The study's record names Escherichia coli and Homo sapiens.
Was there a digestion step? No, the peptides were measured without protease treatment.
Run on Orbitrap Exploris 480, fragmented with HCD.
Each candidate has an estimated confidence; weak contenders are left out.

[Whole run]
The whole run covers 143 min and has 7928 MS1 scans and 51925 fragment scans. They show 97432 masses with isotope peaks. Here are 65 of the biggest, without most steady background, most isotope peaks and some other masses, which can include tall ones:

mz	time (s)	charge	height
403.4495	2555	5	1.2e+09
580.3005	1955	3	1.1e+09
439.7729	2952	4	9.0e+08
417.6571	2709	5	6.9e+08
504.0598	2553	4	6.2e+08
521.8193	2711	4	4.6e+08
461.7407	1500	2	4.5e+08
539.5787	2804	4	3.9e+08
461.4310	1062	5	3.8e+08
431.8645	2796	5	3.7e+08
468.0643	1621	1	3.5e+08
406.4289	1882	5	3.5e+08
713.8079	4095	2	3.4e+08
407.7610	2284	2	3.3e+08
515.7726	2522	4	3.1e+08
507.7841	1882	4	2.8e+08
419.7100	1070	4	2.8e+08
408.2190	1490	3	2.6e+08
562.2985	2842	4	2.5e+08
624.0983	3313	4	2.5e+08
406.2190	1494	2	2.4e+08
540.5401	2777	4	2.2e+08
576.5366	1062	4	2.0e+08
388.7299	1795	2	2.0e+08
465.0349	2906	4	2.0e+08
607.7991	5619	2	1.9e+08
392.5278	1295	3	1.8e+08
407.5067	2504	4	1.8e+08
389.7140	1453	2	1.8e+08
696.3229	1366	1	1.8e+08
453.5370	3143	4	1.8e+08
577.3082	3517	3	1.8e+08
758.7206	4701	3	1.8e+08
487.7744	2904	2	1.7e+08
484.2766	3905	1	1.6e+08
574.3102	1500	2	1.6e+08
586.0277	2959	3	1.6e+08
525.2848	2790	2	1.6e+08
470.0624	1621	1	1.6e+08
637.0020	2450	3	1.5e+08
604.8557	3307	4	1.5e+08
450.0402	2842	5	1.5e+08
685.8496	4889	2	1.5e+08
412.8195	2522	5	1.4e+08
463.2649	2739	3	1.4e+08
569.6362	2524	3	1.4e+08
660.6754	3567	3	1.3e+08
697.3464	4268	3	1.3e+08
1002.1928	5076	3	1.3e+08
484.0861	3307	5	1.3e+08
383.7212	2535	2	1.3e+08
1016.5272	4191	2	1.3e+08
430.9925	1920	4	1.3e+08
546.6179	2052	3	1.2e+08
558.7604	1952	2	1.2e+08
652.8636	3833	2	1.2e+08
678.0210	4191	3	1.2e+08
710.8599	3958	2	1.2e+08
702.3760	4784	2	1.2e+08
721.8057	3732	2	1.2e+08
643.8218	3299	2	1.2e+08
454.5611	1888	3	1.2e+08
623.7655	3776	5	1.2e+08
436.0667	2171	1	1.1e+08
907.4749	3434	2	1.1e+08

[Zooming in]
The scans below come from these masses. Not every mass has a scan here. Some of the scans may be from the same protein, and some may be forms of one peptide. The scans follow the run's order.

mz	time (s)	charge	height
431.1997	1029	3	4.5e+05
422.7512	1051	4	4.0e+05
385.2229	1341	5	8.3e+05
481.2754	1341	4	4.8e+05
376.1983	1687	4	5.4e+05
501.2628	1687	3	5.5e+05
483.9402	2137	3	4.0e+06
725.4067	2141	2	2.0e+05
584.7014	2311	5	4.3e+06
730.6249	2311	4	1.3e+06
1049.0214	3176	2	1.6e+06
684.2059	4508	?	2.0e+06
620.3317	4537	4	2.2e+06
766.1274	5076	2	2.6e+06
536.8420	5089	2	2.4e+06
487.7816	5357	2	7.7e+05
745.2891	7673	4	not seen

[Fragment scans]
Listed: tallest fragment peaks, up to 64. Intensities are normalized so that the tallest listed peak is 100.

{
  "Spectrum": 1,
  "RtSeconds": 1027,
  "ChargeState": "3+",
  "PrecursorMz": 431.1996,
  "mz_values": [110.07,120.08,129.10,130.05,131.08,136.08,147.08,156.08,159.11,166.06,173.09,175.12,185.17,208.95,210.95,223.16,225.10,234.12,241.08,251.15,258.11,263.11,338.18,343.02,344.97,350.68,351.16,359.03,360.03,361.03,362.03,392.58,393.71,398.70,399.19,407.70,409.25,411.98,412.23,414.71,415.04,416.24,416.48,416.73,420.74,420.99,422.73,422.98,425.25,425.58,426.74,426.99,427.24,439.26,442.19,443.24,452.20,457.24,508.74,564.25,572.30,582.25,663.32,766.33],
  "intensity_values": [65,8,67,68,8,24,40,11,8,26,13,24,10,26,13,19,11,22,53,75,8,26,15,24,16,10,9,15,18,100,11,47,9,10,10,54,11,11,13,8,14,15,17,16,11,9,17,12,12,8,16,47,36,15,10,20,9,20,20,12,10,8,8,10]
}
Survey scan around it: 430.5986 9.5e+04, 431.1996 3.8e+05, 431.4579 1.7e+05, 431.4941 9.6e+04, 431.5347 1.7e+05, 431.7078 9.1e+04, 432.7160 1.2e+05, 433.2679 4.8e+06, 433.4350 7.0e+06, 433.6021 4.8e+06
Marked peaks: 147.08 = y1 +Q; 251.15 = b2 +LH; 338.18 = b3 +S; 572.30 = b5 +PH; 350.68 = b6²⁺ +Q; 407.70 = b7²⁺ +N; 457.24 = b8²⁺ +V; 508.74 = b9²⁺ +C; 130.05 = y1-NH3; 258.11 = y2-H2O; 398.70 = b7-H2O²⁺; 564.25 = b10-H2O²⁺; 223.16 = a2; 110.07 = H immonium
Proposed peptide: LHSPHQNVCEQ, 99%
Source protein: Importin subunit alpha-3 (KPNA4, O00629)

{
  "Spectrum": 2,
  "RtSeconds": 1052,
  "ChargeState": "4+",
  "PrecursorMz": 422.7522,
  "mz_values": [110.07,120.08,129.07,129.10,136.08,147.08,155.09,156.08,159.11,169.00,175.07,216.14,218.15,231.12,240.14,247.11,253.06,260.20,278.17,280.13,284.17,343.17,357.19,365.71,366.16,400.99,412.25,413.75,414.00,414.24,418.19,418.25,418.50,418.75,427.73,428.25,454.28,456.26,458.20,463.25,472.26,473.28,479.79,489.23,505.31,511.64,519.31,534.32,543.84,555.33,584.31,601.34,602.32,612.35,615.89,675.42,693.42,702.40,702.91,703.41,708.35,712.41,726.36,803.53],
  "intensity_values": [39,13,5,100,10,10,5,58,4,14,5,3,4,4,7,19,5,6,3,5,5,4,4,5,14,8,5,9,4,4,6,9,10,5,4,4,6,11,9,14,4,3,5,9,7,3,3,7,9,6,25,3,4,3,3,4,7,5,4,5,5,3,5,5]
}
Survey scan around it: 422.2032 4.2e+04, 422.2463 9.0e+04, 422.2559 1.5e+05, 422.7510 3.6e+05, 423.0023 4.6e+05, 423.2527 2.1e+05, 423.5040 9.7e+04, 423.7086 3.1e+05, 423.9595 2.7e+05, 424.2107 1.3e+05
Marked peaks: 156.08 = y1 +H; 284.17 = y2 +K; 454.28 = y4 +GI; 555.33 = y5 +T; 278.17 = y5²⁺; 702.40 = y6 +F; 479.79 = y8²⁺ +KK; 543.84 = y9²⁺ +K; 693.42 = y12²⁺ +DAI; 505.31 = y13³⁺ +K; 534.32 = y14³⁺ +S; 400.99 = y14⁴⁺; 175.07 = b2 +SS; 418.19 = b4 +KD; 489.23 = b5 +A; 602.32 = b6 +I; 365.71 = b7²⁺ +K; 412.25 = b11³⁺; 702.91 = b13²⁺ +GI; 511.64 = b14³⁺ +K; 584.31 = b6-H2O; 357.19 = b7-NH3²⁺; 147.08 = a2; 418.25 = prec-H2O⁴⁺; 418.50 = prec-NH3⁴⁺; 216.14 = int. SK; 428.25 = int. KDAI; 110.07 = H immonium; 120.08 = F immonium; 418.75 = prec-NH3⁴⁺ iso1; 703.41 = b13²⁺ iso1
Proposed peptide: SSKDAIKKKFTGIKH, 99%
Source protein: Cofilin-2 (CFL2, Q9Y281)

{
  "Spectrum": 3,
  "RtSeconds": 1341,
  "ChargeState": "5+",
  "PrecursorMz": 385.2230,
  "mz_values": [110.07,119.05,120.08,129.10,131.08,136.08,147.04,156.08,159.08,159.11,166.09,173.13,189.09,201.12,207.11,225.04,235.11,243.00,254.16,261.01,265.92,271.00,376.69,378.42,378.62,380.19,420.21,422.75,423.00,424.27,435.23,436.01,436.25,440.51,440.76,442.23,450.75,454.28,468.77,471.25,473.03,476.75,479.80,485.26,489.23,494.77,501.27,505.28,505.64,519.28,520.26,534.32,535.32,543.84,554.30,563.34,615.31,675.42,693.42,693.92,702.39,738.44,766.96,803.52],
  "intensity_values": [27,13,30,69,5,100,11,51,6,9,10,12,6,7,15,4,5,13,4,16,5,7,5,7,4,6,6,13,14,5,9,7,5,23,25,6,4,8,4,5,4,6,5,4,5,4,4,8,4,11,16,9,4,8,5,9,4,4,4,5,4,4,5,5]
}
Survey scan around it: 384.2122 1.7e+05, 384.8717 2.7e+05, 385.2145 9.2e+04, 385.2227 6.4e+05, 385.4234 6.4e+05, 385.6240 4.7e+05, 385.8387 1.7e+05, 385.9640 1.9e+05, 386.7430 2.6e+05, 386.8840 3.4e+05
Against scan 2, this peptide measures about 234.10 Da heavier. The peaks in common include scan 2's y1, y4, y6, y8²⁺, y9²⁺, y12²⁺ and y14³⁺.
Marked peaks: 156.08 = y1 +H; 454.28 = y4 +GIK; 702.39 = y6 +FT; 479.80 = y8²⁺ +KK; 543.84 = y9²⁺ +K; 424.27 = y11³⁺ +AI; 693.42 = y12²⁺ +D; 534.32 = y14³⁺ +SK; 563.34 = y15³⁺ +S; 235.11 = b2 +YA; 207.11 = a2; 110.07 = H immonium; 120.08 = F immonium; 136.08 = Y immonium; 693.92 = y12²⁺ iso1
Proposed peptide: YASSKDAIKKKFTGIKH, 99%
Source protein: Cofilin-2 (CFL2, Q9Y281)

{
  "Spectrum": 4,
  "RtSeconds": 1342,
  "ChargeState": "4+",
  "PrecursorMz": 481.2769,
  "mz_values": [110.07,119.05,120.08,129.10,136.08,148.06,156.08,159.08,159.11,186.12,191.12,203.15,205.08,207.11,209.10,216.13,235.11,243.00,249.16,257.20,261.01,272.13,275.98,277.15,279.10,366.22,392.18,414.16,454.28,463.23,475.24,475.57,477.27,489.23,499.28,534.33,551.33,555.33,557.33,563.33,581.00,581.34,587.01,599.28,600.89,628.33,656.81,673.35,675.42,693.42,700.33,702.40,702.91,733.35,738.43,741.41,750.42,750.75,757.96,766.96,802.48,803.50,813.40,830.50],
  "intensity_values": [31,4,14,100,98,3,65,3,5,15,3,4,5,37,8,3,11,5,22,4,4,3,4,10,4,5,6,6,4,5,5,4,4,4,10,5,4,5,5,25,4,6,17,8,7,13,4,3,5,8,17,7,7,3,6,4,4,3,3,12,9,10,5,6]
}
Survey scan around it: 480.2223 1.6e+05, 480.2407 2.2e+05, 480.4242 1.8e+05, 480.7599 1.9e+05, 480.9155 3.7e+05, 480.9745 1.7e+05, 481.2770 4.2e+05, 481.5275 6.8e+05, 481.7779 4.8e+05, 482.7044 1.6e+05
The same neutral mass as scan 3, at another charge and at about the same time. Shared peaks include that scan's b2, y1, y4, y6, y12²⁺, y14³⁺ and y15³⁺.
Marked peaks: 156.08 = y1 +H; 454.28 = y4 +GIK; 555.33 = y5 +T; 702.40 = y6 +F; 830.50 = y7 +K; 693.42 = y12²⁺; 534.33 = y14³⁺ +SK; 563.33 = y15³⁺ +S; 587.01 = y16³⁺ +A; 235.11 = b2 +YA; 207.11 = a2; 159.08 = int. AS; 216.13 = int. SK; 257.20 = int. KK; 110.07 = H immonium; 120.08 = F immonium; 136.08 = Y immonium
Proposed peptide: YASSKDAIKKKFTGIKH, 99%
Source protein: Cofilin-2 (CFL2, Q9Y281)

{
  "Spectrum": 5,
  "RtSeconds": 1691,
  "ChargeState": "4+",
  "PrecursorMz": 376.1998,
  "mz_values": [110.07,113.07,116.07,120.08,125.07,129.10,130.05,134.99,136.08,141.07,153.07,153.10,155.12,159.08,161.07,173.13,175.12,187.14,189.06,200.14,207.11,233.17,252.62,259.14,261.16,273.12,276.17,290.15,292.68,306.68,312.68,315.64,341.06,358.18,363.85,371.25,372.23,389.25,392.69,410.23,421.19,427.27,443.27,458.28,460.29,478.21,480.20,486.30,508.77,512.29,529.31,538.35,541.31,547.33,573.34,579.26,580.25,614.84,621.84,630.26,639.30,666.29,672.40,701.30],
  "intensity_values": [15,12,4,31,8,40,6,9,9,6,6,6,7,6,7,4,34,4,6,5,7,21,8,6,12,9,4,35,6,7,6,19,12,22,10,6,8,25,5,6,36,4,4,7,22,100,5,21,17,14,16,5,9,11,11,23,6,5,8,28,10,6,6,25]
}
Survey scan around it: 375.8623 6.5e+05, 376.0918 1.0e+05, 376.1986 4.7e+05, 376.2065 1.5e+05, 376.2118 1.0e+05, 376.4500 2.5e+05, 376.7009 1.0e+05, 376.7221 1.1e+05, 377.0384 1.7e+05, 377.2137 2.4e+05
Marked peaks: 389.25 = y3 +RTL; 486.30 = y4 +P; 573.34 = y5 +S; 672.40 = y6 +V; 541.31 = y10²⁺; 614.84 = y11²⁺ +F; 410.23 = y11³⁺; 371.25 = y3-H2O; 159.08 = a2; 110.07 = H immonium; 120.08 = F immonium
Proposed peptide: EGSFGSKHVSPRTL, 90%
Source protein: DNA replication licensing factor MCM3 (MCM3, P25205)

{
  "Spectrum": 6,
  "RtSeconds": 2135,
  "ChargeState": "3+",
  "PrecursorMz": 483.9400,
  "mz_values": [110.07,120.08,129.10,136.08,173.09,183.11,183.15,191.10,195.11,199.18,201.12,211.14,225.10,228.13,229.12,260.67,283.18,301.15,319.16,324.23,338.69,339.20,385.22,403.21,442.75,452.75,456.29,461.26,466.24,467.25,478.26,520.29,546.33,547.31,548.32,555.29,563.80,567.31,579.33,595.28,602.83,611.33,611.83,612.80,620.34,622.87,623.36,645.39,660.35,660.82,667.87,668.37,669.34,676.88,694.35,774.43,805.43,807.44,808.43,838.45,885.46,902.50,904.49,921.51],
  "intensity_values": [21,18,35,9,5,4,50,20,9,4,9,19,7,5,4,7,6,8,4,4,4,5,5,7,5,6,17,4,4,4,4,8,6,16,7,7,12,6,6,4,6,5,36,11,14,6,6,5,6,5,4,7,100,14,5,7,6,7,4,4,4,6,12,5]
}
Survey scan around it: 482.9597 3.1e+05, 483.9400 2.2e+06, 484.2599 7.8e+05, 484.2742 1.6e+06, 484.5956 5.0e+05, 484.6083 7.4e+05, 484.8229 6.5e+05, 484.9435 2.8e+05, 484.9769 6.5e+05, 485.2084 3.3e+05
Marked peaks: 191.10 = y2 +TA; 319.16 = y3 +Q; 546.33 = y5 +KV; 645.39 = y6 +V; 774.43 = y7 +E; 902.50 = y8 +Q; 520.29 = y9²⁺ +H; 563.80 = y10²⁺ +S; 620.34 = y11²⁺ +L; 676.88 = y12²⁺ +L; 211.14 = b2 +PL; 324.23 = b3 +L; 548.32 = b5 +SH; 338.69 = b6²⁺ +Q; 805.43 = b7 +E; 403.21 = b7²⁺; 904.49 = b8 +V; 452.75 = b8²⁺; 173.09 = y2-H2O; 301.15 = y3-H2O; 442.75 = y8-H2O²⁺; 555.29 = y10-NH3²⁺; 611.33 = y11-H2O²⁺; 611.83 = y11-NH3²⁺; 667.87 = y12-H2O²⁺; 668.37 = y12-NH3²⁺; 183.15 = a2; 478.26 = prec-NH3³⁺; 183.11 = int. LS-H2O; 201.12 = int. LS; 225.10 = int. SH; 228.13 = int. VQ; 229.12 = int. EV; 466.24 = int. LSHQ; 110.07 = H immonium
Proposed peptide: PLLSHQEVKVQTA, 99%
Source protein: Importin subunit alpha-3 (KPNA4, O00629) (or a close relative)

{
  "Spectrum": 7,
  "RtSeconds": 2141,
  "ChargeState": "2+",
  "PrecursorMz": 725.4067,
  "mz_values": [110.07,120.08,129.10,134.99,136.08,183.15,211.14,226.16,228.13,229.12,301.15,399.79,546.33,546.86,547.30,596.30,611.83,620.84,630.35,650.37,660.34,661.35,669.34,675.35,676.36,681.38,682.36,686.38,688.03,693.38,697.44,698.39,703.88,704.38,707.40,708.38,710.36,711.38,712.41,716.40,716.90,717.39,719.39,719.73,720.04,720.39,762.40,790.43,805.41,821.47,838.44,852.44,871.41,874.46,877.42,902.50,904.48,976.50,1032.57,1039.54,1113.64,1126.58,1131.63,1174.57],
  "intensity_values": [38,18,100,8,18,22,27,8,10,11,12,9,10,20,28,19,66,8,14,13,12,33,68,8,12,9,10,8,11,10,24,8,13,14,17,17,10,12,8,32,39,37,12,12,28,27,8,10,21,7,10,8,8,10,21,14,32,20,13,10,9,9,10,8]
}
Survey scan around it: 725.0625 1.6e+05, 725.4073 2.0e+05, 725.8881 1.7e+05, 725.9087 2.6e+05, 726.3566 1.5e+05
Same neutral mass as scan 6, at another charge and at about the same time. Shared peaks include scan 6's b2, b8, y5 and y8.
Marked peaks: 546.33 = y5; 902.50 = y8 +QEV; 1039.54 = y9 +H; 1126.58 = y10 +S; 211.14 = b2 +PL; 676.36 = b6; 805.41 = b7 +E; 904.48 = b8 +V; 1032.57 = b9 +K; 1131.63 = b10 +V; 630.35 = b11²⁺ +Q; 301.15 = y3-H2O; 611.83 = y11-NH3²⁺; 1113.64 = b10-H2O; 183.15 = a2; 716.40 = prec-H2O²⁺; 716.90 = prec-NH3²⁺; 110.07 = H immonium
Proposed peptide: PLLSHQEVKVQTA, 99%
Source protein: Importin subunit alpha-3 (KPNA4, O00629) (or a close relative)

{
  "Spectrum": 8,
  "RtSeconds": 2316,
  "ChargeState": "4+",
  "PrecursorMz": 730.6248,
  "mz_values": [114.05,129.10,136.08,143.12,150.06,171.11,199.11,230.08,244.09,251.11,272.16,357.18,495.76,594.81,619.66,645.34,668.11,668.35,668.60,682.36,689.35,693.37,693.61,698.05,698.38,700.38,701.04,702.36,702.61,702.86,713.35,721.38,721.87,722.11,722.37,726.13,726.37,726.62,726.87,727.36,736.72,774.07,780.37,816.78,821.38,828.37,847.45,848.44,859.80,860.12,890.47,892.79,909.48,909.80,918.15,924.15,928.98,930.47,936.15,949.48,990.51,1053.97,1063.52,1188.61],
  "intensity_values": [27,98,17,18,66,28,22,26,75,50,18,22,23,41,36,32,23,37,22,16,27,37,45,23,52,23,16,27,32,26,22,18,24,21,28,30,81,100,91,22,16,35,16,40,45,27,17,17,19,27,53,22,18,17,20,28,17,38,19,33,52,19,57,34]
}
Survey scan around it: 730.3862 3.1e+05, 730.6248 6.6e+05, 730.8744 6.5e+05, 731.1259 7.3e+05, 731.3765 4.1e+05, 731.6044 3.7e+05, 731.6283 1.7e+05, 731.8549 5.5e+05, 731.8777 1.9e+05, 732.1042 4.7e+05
Marked peaks: 150.06 = y1 +M; 251.11 = y2 +T; 821.38 = y7; 949.48 = y8 +K; 1063.52 = y9 +N; 726.87 = y12²⁺ +NFK; 847.45 = y14²⁺ +LK; 774.07 = y19³⁺; 816.78 = y20³⁺ +K; 859.80 = y21³⁺ +E; 936.15 = y23³⁺ +DN; 702.36 = y23⁴⁺; 114.05 = b1 +(+42.01)-A; 713.35 = b6; 357.18 = b6²⁺; 828.37 = b7 +D; 928.98 = b15²⁺; 619.66 = b15³⁺; 700.38 = b17³⁺ +NK; 890.47 = b22³⁺; 924.15 = b23³⁺ +T; 726.13 = prec-H2O⁴⁺; 726.37 = prec-NH3⁴⁺; 230.08 = int. DN; 244.09 = int. NE; 702.61 = y23⁴⁺ iso1; 726.62 = prec-NH3⁴⁺ iso1
Proposed peptide: (+42.01)-ADNEKLDNQRLKNFKNKGRDLETM, 99%
Source protein: Importin subunit alpha-3 (KPNA4, O00629)

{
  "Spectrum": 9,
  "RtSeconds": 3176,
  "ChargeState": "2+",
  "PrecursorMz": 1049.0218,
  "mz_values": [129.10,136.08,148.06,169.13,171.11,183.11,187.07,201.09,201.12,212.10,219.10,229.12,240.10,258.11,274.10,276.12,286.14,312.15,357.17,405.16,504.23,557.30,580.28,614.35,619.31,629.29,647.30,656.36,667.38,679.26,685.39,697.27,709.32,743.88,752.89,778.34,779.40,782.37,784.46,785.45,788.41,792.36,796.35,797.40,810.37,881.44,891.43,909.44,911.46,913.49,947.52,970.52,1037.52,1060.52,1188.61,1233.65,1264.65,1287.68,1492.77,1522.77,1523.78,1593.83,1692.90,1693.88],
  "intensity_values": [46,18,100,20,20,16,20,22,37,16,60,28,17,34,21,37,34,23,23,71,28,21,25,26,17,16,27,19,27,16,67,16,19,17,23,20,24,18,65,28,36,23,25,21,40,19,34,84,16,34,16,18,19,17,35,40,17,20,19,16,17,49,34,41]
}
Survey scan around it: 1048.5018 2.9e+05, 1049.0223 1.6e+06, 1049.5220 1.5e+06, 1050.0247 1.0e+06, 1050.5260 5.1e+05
Marked peaks: 148.06 = y1 +E; 219.10 = y2 +A; 276.12 = y3 +G; 405.16 = y4 +E; 504.23 = y5 +V; 1060.52 = y11; 1188.61 = y12 +K; 1287.68 = y13 +V; 201.12 = b2 +LS; 647.30 = b6; 810.37 = b7 +Y; 909.44 = b8 +V; 1037.52 = b9 +K; 1233.65 = b11 +PV; 1522.77 = b14 +STT; 1593.83 = b15 +A; 1692.90 = b16 +V; 201.09 = y2-H2O; 258.11 = y3-H2O; 183.11 = b2-H2O; 312.15 = b3-H2O; 629.29 = b6-H2O; 792.36 = b7-H2O; 891.43 = b8-H2O; 752.89 = b14-H2O²⁺; 788.41 = b15-H2O²⁺; 619.31 = a6; 782.37 = a7; 881.44 = a8; 171.11 = int. AV; 187.07 = int. EG; 229.12 = int. VE; 274.10 = int. SEG; 286.14 = int. VEG; 357.17 = int. AVEG; 557.30 = int. PVSTTA; 136.08 = Y immonium; 1523.78 = b14 iso1
Proposed peptide: LSEGPYYVKPVSTTAVEGAE, 99%
Source protein: 26S proteasome non-ATPase regulatory subunit 5 (PSMD5, Q16401)

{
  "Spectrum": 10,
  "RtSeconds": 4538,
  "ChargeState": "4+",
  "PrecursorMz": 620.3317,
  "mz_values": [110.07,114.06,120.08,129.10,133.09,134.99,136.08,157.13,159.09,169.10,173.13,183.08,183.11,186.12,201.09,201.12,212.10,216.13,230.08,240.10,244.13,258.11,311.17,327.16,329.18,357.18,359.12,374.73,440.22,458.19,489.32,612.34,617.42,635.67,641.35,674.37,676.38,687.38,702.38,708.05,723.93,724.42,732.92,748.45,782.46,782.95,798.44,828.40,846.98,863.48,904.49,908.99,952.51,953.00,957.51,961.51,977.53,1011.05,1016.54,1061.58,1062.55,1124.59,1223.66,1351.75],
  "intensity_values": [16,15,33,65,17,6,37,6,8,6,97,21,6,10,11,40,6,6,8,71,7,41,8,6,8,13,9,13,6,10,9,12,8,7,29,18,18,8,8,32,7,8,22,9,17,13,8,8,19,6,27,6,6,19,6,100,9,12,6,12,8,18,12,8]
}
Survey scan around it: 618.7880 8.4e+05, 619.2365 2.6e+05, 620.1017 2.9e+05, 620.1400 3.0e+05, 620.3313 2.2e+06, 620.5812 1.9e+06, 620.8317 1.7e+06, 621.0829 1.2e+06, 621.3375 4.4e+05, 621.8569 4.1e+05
Marked peaks: 489.32 = y4; 617.42 = y5 +K; 748.45 = y6 +M; 374.73 = y6²⁺; 863.48 = y7 +D; 977.53 = y8 +N; 1124.59 = y9 +F; 1223.66 = y10 +V; 612.34 = y10²⁺; 1351.75 = y11 +K; 676.38 = y11²⁺; 732.92 = y12²⁺ +I; 782.46 = y13²⁺ +V; 846.98 = y14²⁺ +E; 904.49 = y15²⁺ +D; 961.51 = y16²⁺ +N; 641.35 = y16³⁺; 1011.05 = y17²⁺ +V; 674.37 = y17³⁺; 1061.58 = y18²⁺ +T; 708.05 = y18³⁺; 114.06 = b1 +(+42.01)-A; 201.09 = b2 +S; 258.11 = b3 +G; 357.18 = b4 +V; 216.13 = y2-H2O; 724.42 = y12-NH3²⁺; 952.51 = y16-H2O²⁺; 953.00 = y16-NH3²⁺; 183.08 = b2-H2O; 240.10 = b3-H2O; 440.22 = b5-H2O; 329.18 = a4; 173.13 = int. VT-CO; 183.11 = int. VT-H2O; 201.12 = int. VT; 230.08 = int. ND; 244.13 = int. SGV; 359.12 = int. NDE; 458.19 = int. VNDE; 120.08 = F immonium
Proposed peptide: (+42.01)-ASGVTVNDEVIKVFNDMKVRKS, 99%
Source protein: Cofilin-2 (CFL2, Q9Y281)

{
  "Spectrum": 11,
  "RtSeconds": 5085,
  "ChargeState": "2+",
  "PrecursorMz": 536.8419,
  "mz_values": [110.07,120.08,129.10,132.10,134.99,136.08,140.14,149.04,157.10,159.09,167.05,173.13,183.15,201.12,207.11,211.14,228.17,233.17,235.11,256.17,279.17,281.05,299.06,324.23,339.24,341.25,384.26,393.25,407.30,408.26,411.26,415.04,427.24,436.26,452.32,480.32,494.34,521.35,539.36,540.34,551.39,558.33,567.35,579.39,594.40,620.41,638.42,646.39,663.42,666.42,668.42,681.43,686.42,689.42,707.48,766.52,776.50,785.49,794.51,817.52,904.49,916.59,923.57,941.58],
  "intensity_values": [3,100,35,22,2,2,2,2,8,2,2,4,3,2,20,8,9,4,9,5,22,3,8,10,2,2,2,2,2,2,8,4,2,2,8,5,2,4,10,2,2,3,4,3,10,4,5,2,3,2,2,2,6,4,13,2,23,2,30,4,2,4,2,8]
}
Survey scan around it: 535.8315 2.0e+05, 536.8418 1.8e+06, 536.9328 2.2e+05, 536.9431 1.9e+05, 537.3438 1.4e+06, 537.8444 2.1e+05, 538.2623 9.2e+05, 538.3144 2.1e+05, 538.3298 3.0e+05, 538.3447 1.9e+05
Marked peaks: 132.10 = y1 +I; 279.17 = y2 +F; 689.42 = y6; 817.52 = y7 +K; 916.59 = y8 +V; 157.10 = b2 +GV; 256.17 = b3 +V; 384.26 = b4 +K; 594.40 = b6 +PL; 707.48 = b7 +L; 794.51 = b8 +S; 941.58 = b9 +F; 776.50 = b8-H2O; 923.57 = b9-H2O; 129.10 = a2; 228.17 = a3; 766.52 = a8; 173.13 = int. LS-CO; 183.15 = int. PL-CO; 201.12 = int. LS; 207.11 = int. SF-CO; 211.14 = int. PL; 235.11 = int. SF; 324.23 = int. PLL; 339.24 = int. KPL; 411.26 = int. PLLS; 452.32 = int. KPLL; 558.33 = int. PLLSF; 120.08 = F immonium
Proposed peptide: GVVKPLLSFI, 99%
Source protein: Importin subunit alpha-3 (KPNA4, O00629) (or a close relative)

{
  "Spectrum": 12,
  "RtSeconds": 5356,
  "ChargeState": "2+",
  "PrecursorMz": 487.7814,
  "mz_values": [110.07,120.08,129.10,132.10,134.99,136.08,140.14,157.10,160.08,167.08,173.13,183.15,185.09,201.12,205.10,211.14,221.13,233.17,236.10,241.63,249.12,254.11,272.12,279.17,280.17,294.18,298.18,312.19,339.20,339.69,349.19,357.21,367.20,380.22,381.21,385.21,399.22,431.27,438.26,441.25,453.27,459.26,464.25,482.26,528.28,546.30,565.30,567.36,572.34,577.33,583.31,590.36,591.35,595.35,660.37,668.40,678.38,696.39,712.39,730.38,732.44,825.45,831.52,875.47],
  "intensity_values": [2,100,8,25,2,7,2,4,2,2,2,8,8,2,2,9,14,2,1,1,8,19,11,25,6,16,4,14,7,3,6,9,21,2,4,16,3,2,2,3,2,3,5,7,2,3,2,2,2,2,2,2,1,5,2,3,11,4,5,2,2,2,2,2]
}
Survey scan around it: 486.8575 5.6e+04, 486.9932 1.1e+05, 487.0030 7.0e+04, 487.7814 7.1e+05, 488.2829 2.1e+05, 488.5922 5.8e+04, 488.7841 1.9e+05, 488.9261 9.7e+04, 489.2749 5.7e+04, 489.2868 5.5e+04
Marked peaks: 132.10 = y1 +L; 279.17 = y2 +F; 380.22 = y3 +T; 590.36 = y5 +PI; 185.09 = b2 +SP; 272.12 = b3 +S; 385.21 = b4 +I; 482.26 = b5 +P; 595.35 = b6 +I; 696.39 = b7 +T; 572.34 = y5-H2O; 167.08 = b2-H2O; 254.11 = b3-H2O; 367.20 = b4-H2O; 464.25 = b5-H2O; 577.33 = b6-H2O; 678.38 = b7-H2O; 825.45 = b8-H2O; 157.10 = a2; 357.21 = a4; 668.40 = a7; 173.13 = int. SI-CO; 183.15 = int. IP-CO; 201.12 = int. SI; 211.14 = int. IP; 221.13 = int. TF-CO; 249.12 = int. TF; 294.18 = int. PIT-H2O; 298.18 = int. PSI; 312.19 = int. PIT; 459.26 = int. PITF; 120.08 = F immonium
Proposed peptide: SPSIPITFL, 99%
Source protein: Importin subunit alpha-3 (KPNA4, O00629) (or a close relative)

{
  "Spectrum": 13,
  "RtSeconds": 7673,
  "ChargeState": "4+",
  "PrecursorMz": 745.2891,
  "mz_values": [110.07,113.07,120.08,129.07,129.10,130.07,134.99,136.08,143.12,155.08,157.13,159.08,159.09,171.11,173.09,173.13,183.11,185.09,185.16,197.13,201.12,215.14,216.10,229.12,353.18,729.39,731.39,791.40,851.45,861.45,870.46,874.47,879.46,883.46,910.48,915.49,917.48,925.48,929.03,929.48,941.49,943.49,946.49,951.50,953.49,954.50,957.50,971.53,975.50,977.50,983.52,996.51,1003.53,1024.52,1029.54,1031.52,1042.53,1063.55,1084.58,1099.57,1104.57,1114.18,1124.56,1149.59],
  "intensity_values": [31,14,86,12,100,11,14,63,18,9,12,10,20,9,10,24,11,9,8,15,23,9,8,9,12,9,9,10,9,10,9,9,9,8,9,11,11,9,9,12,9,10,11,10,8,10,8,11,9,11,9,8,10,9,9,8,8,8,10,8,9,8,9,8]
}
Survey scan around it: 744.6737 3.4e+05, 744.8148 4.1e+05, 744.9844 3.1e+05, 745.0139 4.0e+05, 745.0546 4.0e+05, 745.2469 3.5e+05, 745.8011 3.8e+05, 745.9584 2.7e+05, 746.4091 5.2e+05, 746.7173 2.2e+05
Marked peaks: no assignments
Proposed peptide: no confident match

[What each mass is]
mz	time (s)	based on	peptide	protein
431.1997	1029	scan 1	LHSPHQNVCEQ	KPNA4
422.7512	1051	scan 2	SSKDAIKKKFTGIKH	CFL2
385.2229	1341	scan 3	YASSKDAIKKKFTGIKH	CFL2
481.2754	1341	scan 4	YASSKDAIKKKFTGIKH	CFL2
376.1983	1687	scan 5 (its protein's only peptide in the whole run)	EGSFGSKHVSPRTL	MCM3 (rests on one peptide)
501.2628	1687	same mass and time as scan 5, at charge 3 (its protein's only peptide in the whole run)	EGSFGSKHVSPRTL	MCM3 (rests on one peptide)
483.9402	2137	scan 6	PLLSHQEVKVQTA	KPNA4 (or a close relative)
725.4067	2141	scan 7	PLLSHQEVKVQTA	KPNA4 (or a close relative)
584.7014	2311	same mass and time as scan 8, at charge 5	(+42.01)-ADNEKLDNQRLKNFKNKGRDLETM	KPNA4
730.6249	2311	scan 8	(+42.01)-ADNEKLDNQRLKNFKNKGRDLETM	KPNA4
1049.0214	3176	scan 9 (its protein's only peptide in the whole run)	LSEGPYYVKPVSTTAVEGAE	PSMD5 (rests on one peptide)
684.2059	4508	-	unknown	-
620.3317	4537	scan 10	(+42.01)-ASGVTVNDEVIKVFNDMKVRKS	CFL2
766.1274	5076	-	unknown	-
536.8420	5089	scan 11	GVVKPLLSFI	KPNA4 (or a close relative)
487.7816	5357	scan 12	SPSIPITFL	KPNA4 (or a close relative)
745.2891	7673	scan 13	unknown	-

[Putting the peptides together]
- Scans 1, 6, 7, 8, 11 and 12: 5 peptides of Importin subunit alpha-3 (KPNA4, O00629). These scans cover residues 2-25, 166-176, 199-217 and 291-303 of its 521 residues. 3 of the peptides could also come from a close relative.
- Scans 2, 3, 4 and 10: 3 peptides of Cofilin-2 (CFL2, Q9Y281). These scans cover residues 2-23 and 117-133 of its 166 residues.